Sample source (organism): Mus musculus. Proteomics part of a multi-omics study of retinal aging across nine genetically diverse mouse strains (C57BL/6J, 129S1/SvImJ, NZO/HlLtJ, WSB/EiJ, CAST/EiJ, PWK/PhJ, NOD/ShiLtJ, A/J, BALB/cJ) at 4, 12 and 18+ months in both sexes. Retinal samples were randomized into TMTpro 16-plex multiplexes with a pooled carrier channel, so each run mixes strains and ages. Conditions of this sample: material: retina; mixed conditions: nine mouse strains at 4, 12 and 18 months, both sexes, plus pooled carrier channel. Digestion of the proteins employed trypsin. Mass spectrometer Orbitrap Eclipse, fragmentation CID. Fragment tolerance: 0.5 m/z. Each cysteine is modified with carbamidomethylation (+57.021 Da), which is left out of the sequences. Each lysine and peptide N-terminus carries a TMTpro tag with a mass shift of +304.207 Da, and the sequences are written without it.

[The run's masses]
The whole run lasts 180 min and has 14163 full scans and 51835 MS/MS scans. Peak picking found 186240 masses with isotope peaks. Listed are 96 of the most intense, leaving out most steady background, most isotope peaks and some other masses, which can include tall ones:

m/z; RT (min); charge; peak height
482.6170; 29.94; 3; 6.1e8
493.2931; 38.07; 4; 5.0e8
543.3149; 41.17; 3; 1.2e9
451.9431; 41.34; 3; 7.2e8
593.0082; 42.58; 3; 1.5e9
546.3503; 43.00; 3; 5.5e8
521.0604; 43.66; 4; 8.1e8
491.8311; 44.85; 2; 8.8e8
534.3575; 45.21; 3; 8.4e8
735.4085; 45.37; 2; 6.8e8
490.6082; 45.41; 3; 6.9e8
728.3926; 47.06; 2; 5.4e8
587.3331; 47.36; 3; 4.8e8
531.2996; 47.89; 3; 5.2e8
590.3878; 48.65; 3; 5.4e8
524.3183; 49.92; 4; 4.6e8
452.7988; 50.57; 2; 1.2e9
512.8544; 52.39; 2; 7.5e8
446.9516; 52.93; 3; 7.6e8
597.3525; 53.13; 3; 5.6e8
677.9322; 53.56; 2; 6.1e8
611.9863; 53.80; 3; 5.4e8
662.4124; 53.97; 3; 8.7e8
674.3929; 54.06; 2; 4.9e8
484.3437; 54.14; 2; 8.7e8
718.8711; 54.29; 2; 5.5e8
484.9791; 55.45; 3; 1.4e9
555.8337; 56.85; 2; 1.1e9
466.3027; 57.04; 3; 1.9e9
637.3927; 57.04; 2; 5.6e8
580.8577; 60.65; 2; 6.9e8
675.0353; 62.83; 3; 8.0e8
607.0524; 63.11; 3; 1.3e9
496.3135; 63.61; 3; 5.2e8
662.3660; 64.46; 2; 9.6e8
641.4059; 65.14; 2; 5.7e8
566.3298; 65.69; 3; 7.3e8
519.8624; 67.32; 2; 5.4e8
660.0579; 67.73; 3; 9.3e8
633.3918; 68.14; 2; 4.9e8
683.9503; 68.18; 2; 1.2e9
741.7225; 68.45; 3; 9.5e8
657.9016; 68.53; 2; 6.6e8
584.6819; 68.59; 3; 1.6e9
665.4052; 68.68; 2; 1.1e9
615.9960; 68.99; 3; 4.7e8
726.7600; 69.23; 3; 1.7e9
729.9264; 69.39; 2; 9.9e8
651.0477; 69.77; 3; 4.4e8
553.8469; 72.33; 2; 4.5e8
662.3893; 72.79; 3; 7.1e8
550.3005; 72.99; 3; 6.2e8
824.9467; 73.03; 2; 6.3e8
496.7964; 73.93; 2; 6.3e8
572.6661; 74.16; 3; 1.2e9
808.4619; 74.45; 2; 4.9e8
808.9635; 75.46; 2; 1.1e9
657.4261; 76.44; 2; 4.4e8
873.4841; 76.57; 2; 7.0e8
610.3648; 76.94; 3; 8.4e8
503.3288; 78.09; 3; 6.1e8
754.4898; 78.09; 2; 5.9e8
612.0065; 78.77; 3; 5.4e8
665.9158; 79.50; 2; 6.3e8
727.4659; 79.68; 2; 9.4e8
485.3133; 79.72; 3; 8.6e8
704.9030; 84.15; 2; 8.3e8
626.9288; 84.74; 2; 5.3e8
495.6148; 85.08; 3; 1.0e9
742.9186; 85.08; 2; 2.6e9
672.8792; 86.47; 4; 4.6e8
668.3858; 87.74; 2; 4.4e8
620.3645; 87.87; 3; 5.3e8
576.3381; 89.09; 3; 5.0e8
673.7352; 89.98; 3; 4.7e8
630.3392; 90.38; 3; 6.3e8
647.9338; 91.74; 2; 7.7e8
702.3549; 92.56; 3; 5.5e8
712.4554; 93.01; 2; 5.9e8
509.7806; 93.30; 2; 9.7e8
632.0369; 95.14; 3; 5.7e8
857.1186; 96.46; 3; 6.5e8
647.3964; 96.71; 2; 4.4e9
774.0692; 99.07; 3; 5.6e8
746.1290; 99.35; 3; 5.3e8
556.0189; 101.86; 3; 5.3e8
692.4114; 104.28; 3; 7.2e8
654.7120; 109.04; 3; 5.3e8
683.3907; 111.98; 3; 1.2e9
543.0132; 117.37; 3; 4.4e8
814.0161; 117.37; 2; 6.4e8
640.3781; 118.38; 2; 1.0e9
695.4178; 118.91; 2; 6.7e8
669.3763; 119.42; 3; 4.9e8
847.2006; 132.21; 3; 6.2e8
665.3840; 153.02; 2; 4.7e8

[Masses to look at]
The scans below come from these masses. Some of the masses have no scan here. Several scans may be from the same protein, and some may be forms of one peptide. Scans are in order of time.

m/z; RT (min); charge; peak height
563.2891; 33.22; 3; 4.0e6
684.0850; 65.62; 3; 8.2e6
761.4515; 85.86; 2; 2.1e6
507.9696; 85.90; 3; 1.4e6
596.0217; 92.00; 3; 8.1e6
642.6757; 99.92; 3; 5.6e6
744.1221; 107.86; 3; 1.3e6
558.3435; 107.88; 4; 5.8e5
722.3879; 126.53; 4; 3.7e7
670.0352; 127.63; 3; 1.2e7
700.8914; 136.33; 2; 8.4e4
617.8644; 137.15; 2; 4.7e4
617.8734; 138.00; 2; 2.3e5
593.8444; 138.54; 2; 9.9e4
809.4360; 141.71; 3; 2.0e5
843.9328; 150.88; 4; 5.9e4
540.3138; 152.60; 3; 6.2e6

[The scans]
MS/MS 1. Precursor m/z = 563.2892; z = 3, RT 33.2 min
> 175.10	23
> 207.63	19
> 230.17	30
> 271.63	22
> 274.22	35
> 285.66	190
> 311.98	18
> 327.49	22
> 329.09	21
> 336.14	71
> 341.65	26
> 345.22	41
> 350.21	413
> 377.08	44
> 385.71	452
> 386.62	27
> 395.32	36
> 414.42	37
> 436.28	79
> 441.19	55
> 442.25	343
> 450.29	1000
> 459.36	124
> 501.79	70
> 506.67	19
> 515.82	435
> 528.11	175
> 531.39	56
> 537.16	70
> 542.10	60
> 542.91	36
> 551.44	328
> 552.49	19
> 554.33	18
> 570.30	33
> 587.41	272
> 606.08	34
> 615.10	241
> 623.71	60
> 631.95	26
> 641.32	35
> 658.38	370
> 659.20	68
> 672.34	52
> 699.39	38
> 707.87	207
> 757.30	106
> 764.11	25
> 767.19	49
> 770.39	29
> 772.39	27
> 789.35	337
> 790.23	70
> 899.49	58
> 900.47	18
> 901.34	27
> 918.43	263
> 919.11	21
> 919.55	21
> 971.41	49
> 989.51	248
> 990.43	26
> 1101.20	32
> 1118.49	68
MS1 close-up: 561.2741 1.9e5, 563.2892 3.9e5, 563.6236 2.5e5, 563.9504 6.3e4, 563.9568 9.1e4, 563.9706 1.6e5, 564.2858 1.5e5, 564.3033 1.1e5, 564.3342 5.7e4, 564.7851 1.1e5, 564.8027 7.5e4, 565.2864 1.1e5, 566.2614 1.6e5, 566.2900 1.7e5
Annotated peaks: 175.10 y1, 274.22 y2, 345.22 y3, 459.36 y4, 230.17 y4^2, 587.41 y5, 658.38 y6, 789.35 y7, 395.32 y7^2, 918.43 y8, 989.51 y9, 1118.49 y10, 623.71 y11^2, 442.25 b1, 285.66 b2^2, 699.39 b3, 350.21 b3^2, 770.39 b4, 385.71 b4^2, 899.49 b5, 450.29 b5^2, 515.82 b6^2, 551.44 b7^2, 672.34 b9^2, 707.87 b10^2, 757.30 b11^2, 641.32 y6-17, 772.39 y7-17, 615.10 b8^2 or y11-18^2, 659.20 y6 iso1, 790.23 y7 iso1, 990.43 y9 iso1
ID: HQEAEMAQNAVR
Conf.: very strong, 99%
Source protein: Catenin beta-1 (Ctnnb1, Q02248)

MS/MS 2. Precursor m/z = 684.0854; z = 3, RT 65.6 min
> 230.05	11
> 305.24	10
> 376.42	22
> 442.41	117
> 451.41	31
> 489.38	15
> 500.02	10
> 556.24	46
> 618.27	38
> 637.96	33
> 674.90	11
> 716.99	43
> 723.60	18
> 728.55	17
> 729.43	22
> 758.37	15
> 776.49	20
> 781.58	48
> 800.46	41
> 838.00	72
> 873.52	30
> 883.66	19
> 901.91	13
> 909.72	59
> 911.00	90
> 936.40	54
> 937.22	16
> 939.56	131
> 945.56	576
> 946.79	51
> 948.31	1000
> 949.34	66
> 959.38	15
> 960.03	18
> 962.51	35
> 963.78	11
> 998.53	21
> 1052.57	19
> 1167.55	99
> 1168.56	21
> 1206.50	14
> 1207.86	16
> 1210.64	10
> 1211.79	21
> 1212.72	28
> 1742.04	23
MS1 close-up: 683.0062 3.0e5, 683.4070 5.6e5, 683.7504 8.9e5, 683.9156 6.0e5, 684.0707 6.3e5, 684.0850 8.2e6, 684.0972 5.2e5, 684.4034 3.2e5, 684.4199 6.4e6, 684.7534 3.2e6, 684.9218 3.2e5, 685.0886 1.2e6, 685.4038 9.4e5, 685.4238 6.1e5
Annotated peaks: 451.41 y1, 883.66 y2, 442.41 y2^2, 998.53 y3, 556.24 y4^2, 637.96 y5^2, 716.99 y7^2, 781.58 y8^2, 838.00 y9^2, 376.42 b1, 618.27 b3, 776.49 b5, 939.56 b6, 1052.57 b7, 1167.55 b8, 800.46 b9^2, 1168.56 b8 iso1
ID: AIEGTYIDKK
Conf.: very strong, 99%
Source protein: Small ribosomal subunit protein uS17 (Rps11, P62281)

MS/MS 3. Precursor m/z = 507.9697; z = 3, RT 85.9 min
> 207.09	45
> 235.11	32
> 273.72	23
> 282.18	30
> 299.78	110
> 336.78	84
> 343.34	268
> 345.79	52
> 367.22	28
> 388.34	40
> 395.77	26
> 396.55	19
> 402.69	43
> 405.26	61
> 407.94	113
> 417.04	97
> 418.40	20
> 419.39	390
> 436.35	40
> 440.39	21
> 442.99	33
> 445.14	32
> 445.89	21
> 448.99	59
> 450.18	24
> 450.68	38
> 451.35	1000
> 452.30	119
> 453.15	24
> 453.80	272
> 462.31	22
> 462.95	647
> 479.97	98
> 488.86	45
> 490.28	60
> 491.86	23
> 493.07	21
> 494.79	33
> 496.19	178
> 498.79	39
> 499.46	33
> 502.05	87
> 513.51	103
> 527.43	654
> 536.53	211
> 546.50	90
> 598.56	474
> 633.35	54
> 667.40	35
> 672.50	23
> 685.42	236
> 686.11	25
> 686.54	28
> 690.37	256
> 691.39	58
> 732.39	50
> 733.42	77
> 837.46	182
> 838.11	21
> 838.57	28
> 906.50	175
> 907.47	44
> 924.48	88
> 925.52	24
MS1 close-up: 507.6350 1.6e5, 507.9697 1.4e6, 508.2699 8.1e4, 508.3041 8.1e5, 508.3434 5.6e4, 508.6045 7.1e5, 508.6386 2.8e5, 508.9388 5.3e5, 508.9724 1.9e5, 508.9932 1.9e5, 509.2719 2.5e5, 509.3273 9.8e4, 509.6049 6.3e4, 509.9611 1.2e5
Annotated peaks: 451.35 y1, 598.56 y2, 299.78 y2^2, 685.42 y3, 343.34 y3^2, 417.04 y4^2, 488.86 y6^2, 418.40 b1, 546.50 b2, 633.35 b3, 690.37 b4, 345.79 b4^2, 837.46 b5, 419.39 b5^2, 924.48 b6, 462.95 b6^2, 536.53 b7^2, 667.40 y3-18, 407.94 y4-18^2, 479.97 y6-18^2, 336.78 b4-18^2, 906.50 b6-18, 453.80 b6-18^2, 527.43 b7-18^2, 502.05 parent-18^3, 452.30 y1 iso1, 691.39 b4 iso1, 925.52 b6 iso1
ID: IQSGFSFK
Conf.: very strong, 99%
Source protein: Regulator of microtubule dynamics protein 3 (Rmdn3, Q3UJU9)

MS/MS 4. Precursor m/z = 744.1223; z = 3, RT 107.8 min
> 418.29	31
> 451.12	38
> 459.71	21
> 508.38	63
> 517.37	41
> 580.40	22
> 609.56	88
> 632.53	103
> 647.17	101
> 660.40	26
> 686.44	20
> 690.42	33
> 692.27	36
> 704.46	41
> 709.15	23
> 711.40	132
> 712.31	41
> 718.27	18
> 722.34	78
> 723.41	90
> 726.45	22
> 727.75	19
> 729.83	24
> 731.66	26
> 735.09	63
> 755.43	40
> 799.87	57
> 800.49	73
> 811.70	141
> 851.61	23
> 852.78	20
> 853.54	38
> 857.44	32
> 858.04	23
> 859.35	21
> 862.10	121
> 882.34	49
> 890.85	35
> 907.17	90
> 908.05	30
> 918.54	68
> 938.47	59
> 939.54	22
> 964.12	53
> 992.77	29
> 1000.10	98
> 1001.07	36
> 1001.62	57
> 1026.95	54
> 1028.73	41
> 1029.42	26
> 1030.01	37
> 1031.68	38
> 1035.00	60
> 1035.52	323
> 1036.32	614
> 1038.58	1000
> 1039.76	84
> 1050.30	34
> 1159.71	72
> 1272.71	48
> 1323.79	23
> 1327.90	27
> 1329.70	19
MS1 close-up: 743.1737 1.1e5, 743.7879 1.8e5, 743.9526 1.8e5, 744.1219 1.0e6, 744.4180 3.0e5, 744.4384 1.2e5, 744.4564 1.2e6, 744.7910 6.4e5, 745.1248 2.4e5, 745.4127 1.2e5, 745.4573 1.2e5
Annotated peaks: 508.38 y2, 609.56 y3, 851.61 y5, 938.47 y6, 907.17 y11^2, 418.29 b1, 517.37 b2, 632.53 b3, 647.17 b6^2, 690.42 b7^2, 811.70 b9^2, 862.10 b10^2, 704.46 y4-18, 939.54 y6 iso1
ID: LVDDLKSELTGK
Conf.: very strong, 99%
Source protein: Annexin A5 (Anxa5, P48036)

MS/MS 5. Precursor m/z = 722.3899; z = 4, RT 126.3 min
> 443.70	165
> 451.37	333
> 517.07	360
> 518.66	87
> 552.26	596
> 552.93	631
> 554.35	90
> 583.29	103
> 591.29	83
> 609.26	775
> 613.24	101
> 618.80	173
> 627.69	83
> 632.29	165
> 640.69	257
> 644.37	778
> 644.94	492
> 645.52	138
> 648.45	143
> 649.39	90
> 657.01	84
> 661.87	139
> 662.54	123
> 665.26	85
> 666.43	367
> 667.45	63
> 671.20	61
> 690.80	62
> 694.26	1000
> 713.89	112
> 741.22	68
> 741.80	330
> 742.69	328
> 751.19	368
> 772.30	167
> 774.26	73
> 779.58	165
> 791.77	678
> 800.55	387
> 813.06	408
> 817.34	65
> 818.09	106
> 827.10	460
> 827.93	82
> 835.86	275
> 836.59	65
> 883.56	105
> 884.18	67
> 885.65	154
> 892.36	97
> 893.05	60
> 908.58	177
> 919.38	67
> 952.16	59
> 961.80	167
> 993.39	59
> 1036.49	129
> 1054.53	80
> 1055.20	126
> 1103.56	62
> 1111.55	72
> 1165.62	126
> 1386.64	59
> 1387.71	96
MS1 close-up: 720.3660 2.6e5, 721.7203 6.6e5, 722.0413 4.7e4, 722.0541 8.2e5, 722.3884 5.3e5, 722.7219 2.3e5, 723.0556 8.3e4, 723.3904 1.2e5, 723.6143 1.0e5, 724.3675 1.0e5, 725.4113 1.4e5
Annotated peaks: 451.37 y1, 552.26 y2, 666.43 y3, 779.58 y4, 627.69 y8^2, 671.20 y9^2, 751.19 y10^2, 800.55 y11^2, 835.86 y12^2, 892.36 y13^2, 772.30 b4, 885.65 b5, 1103.56 b7, 1386.64 b10, 694.26 b10^2, 774.26 b11^2, 817.34 b12^2, 961.80 b14^2, 1054.53 b16^2, 648.45 y3-18, 883.56 y13-18^2, 667.45 y3 iso1
ID: QEPLLFALAVCSQCADINTK
Conf.: very strong, 99%
Source protein: RNA-binding protein Ro60 (RO60, O08848)

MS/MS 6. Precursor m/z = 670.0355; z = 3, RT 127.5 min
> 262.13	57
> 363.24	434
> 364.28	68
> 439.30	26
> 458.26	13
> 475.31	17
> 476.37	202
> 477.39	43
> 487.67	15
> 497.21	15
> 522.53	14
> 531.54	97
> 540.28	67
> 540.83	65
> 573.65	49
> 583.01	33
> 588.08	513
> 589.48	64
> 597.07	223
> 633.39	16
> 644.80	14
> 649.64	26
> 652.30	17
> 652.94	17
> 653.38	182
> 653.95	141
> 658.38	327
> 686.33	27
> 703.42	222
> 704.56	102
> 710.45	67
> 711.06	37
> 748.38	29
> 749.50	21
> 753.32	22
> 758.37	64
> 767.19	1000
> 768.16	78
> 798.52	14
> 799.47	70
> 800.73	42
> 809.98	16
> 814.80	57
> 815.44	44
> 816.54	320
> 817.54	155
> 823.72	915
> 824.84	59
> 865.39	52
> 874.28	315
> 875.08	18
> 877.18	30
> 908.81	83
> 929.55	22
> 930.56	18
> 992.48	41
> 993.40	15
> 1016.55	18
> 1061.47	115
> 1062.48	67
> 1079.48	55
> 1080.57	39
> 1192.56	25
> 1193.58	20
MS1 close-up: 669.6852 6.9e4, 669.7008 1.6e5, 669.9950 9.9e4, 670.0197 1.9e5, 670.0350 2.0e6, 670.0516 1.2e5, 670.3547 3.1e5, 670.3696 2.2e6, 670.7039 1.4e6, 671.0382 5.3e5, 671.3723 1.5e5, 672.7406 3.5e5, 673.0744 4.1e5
Annotated peaks: 262.13 y2, 363.24 y3, 476.37 y4, 589.48 y5, 703.42 y6, 816.54 y7, 929.55 y8, 633.39 b4, 748.38 b5, 992.48 b7, 1079.48 b8, 540.28 b8^2, 1192.56 b9, 597.07 b9^2, 653.38 b10^2, 710.45 b11^2, 767.19 b12^2, 823.72 b13^2, 874.28 b14^2, 686.33 y6-17, 799.47 y7-17, 1061.47 b8-18, 531.54 b8-18^2, 588.08 b9-18^2, 908.81 b15-18^2, 364.28 y3 iso1, 477.39 y4 iso1, 704.56 y6 iso1, 817.54 y7 iso1, 993.40 b7 iso1, 1062.48 b8-18 iso1, 1080.57 b8 iso1, 1193.58 b9 iso1
ID: GLGTDEDSILNLLTSR
Conf.: very strong, 99%
Source protein: Annexin A5 (Anxa5, P48036)

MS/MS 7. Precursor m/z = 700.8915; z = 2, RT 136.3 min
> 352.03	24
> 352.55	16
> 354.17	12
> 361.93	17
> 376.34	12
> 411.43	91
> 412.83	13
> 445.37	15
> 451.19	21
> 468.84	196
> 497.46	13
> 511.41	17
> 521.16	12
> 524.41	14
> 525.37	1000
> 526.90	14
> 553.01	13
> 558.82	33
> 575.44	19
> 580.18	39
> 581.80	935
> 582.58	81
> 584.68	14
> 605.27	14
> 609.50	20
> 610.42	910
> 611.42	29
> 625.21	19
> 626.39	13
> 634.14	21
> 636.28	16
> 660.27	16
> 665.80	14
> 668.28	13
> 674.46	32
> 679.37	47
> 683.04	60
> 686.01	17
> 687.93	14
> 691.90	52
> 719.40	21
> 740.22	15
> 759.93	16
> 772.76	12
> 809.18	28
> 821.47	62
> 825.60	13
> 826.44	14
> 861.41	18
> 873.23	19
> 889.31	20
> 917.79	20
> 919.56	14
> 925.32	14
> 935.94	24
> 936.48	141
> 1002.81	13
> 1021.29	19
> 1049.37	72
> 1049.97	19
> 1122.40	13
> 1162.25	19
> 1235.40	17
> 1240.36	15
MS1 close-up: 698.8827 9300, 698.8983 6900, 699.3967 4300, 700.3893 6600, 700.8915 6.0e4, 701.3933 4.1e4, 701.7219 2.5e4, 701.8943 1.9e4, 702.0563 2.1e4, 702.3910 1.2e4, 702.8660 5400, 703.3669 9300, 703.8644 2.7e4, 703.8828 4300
Annotated peaks: 352.03 y3, 580.18 y5, 679.37 y6, 821.47 b5, 936.48 b6, 1049.37 b7, 468.84 y8-18^2 or b6^2, 691.90 parent-18^2
ID: AAQFVDLLGY
Conf.: strong, 90%
Source protein: E3 ubiquitin-protein ligase UBR4 (Ubr4, A2AN08)

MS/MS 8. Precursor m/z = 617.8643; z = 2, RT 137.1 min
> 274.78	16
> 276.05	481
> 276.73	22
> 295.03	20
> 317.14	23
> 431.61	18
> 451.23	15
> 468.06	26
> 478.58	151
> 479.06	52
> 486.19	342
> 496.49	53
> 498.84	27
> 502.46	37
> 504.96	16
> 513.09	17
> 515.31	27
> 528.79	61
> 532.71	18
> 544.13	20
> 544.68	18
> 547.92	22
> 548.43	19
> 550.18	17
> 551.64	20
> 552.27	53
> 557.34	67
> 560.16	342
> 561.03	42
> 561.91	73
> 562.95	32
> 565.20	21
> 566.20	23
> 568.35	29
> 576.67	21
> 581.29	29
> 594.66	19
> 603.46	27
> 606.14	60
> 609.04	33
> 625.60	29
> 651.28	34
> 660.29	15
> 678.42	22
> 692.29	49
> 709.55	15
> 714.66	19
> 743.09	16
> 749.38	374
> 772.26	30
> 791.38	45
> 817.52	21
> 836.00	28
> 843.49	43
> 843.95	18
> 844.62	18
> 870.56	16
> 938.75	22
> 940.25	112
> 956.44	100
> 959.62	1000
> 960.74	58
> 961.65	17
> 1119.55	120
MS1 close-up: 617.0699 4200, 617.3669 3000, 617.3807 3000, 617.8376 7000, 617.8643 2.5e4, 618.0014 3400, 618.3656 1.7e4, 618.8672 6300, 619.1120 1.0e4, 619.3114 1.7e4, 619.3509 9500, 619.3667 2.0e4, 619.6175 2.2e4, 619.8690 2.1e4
Annotated peaks: 276.05 y2, 486.19 y4, 557.34 y5, 817.52 y7, 565.20 b2, 678.42 b3, 749.38 b4, 959.62 b6, 960.74 b6 iso1
ID: LFLAPLPC
Conf.: strong, 95%
Source protein: Arf-GAP with GTPase, ANK repeat and PH domain-containing protein 1 (Agap1, Q8BXK8)

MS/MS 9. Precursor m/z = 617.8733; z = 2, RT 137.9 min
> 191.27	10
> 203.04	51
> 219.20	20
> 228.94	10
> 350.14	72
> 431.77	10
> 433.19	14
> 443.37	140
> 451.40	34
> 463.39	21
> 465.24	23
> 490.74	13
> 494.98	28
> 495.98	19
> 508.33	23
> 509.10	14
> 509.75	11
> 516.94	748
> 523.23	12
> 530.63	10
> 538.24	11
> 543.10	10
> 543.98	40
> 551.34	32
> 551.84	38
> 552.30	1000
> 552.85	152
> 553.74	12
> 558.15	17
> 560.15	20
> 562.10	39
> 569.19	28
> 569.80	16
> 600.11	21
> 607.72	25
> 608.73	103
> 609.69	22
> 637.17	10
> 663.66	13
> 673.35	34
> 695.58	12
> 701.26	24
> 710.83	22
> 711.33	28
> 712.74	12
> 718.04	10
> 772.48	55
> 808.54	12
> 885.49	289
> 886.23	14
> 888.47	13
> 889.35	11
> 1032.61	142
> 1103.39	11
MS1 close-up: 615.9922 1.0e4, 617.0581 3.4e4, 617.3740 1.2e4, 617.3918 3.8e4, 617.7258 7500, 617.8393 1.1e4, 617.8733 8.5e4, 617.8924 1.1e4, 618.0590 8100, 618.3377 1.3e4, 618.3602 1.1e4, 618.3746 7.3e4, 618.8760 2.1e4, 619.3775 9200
Annotated peaks: 203.04 y2, 350.14 y3, 673.35 y6, 772.48 b4, 885.49 b5, 1032.61 b6, 608.73 parent-18^2
ID: QEPLLFAL
Conf.: very strong, 99%
Source protein: RNA-binding protein Ro60 (RO60, O08848)

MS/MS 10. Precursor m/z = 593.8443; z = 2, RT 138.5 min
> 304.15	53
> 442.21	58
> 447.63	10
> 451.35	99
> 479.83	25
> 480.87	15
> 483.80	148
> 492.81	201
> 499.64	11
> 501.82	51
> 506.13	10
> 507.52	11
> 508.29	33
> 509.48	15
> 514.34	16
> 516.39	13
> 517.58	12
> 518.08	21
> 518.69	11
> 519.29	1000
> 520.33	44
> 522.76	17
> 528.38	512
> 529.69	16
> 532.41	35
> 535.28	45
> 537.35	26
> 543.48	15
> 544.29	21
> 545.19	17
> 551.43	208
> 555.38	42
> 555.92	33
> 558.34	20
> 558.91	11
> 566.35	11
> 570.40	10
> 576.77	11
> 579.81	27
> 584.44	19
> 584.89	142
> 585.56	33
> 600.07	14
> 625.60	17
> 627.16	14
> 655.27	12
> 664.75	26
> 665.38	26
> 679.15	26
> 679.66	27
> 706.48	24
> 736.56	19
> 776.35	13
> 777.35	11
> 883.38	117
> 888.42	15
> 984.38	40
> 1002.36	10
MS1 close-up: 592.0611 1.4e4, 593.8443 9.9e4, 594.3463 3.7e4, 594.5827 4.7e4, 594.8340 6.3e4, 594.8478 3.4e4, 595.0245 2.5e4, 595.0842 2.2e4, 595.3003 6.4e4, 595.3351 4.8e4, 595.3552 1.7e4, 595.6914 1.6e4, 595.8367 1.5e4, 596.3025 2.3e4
Annotated peaks: 304.15 y3, 451.35 y4, 508.29 y5, 532.41 b2, 883.38 b5, 984.38 b6, 584.89 parent-18^2, 509.48 y5 iso1
ID: NIFGFTAL
Conf.: moderate, 75%
Source protein: Ankyrin repeat domain-containing protein 33B (Ankrd33b, Q3U0L2), if the peptide is right

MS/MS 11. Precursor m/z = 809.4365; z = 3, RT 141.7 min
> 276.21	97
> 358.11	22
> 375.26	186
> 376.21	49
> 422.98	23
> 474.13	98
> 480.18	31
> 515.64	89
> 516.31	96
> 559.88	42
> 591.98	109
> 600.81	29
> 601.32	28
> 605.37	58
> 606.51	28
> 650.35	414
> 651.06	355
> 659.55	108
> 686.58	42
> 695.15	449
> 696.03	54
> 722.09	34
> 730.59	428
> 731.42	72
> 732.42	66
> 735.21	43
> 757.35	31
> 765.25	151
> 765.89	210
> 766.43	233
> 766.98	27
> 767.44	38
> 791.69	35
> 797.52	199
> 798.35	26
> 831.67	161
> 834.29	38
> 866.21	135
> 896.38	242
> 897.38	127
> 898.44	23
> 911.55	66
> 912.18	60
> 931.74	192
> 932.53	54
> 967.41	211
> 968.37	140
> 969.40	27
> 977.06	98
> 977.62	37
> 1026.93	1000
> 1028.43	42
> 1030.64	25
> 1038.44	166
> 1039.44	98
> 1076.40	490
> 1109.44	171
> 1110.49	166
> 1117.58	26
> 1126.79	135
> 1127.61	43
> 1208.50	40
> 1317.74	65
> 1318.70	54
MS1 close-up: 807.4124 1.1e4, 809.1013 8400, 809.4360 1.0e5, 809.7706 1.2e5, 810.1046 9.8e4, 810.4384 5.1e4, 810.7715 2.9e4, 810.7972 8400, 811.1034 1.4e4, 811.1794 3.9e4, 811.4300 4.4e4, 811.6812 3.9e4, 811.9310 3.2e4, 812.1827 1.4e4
Annotated peaks: 276.21 y2, 375.26 y3, 474.13 y4, 765.25 y6, 896.38 y7, 967.41 y8, 1038.44 y9, 1109.44 y10, 1208.50 y11, 376.21 b1, 732.42 b5, 1030.64 b8, 1117.58 b9, 1317.74 b11, 659.55 b11^2, 695.15 b12^2, 730.59 b13^2, 766.43 b14^2, 831.67 b15^2, 911.55 b16^2, 977.06 b17^2, 1026.93 b18^2, 1076.40 b19^2, 1126.79 b20^2, 600.81 b10-18^2, 650.35 b11-18^2, 968.37 y8 iso1, 1039.44 y9 iso1, 1318.70 b11 iso1
ID: ALGSVLNASTVAAAMCMVVTR
Conf.: very strong, 99%
Source protein: RNA-binding protein Ro60 (RO60, O08848)

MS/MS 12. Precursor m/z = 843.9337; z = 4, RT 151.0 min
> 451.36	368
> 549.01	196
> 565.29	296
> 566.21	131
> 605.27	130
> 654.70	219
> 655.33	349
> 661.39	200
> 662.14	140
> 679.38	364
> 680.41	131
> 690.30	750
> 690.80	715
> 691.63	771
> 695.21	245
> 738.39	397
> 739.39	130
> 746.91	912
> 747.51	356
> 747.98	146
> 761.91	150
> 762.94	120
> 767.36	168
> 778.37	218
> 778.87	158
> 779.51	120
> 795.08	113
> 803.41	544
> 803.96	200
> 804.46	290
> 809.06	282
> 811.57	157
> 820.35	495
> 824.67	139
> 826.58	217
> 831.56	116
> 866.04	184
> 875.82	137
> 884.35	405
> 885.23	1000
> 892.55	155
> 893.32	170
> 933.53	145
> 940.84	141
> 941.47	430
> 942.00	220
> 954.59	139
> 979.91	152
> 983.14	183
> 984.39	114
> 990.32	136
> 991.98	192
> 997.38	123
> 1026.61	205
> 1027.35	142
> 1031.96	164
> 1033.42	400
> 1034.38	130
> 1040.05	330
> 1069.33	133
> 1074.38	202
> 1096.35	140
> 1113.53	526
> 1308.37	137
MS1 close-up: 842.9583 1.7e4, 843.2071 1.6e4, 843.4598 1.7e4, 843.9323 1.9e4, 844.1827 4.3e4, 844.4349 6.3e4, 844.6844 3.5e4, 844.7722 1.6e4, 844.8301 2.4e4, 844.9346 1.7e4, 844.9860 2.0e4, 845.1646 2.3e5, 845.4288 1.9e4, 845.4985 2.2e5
Annotated peaks: 451.36 y1, 565.29 y2, 679.38 y3, 778.37 y4, 820.35 y12^2, 884.35 y13^2, 941.47 y14^2, 997.38 y15^2, 1033.42 y16^2, 1096.35 b6, 983.14 b14^2, 1026.61 b15^2, 661.39 y3-18 or y9^2, 803.41 b4-18 or b11^2, 566.21 y2 iso1, 680.41 y3 iso1
ID: ICQDCDLVALLEDDSGMELLVNNK
Conf.: very strong, 99%
Source protein: E3 ubiquitin-protein ligase UBR4 (Ubr4, A2AN08)

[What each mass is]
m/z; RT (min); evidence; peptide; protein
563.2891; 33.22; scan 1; HQEAEMAQNAVR; Ctnnb1
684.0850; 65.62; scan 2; AIEGTYIDKK; Rps11
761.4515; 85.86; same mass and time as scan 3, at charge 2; IQSGFSFK; Rmdn3
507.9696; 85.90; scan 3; IQSGFSFK; Rmdn3
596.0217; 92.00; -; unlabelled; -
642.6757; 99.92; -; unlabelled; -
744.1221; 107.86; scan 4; LVDDLKSELTGK; Anxa5
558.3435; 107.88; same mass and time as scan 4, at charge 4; LVDDLKSELTGK; Anxa5
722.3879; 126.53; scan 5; QEPLLFALAVCSQCADINTK; RO60
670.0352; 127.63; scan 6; GLGTDEDSILNLLTSR; Anxa5
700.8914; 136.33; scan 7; AAQFVDLLGY; Ubr4
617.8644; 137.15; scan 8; LFLAPLPC; Agap1
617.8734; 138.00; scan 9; QEPLLFAL; RO60
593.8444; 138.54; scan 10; NIFGFTAL (uncertain); Ankrd33b, if the peptide is right
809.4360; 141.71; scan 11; ALGSVLNASTVAAAMCMVVTR; RO60
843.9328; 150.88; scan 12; ICQDCDLVALLEDDSGMELLVNNK; Ubr4
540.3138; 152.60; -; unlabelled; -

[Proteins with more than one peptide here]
- Scans 4 and 6: 2 peptides of Annexin A5 (Anxa5, P48036). These scans cover residues 28-43 and 63-74 of its 319 residues.
- Scans 5, 9 and 11: 3 peptides of RNA-binding protein Ro60 (RO60, O08848). These scans cover residues 89-108 and 385-405 of its 538 residues.
- Scans 7 and 12: 2 peptides of E3 ubiquitin-protein ligase UBR4 (Ubr4, A2AN08). These scans cover residues 3462-3471 and 4387-4410 of its 5180 residues.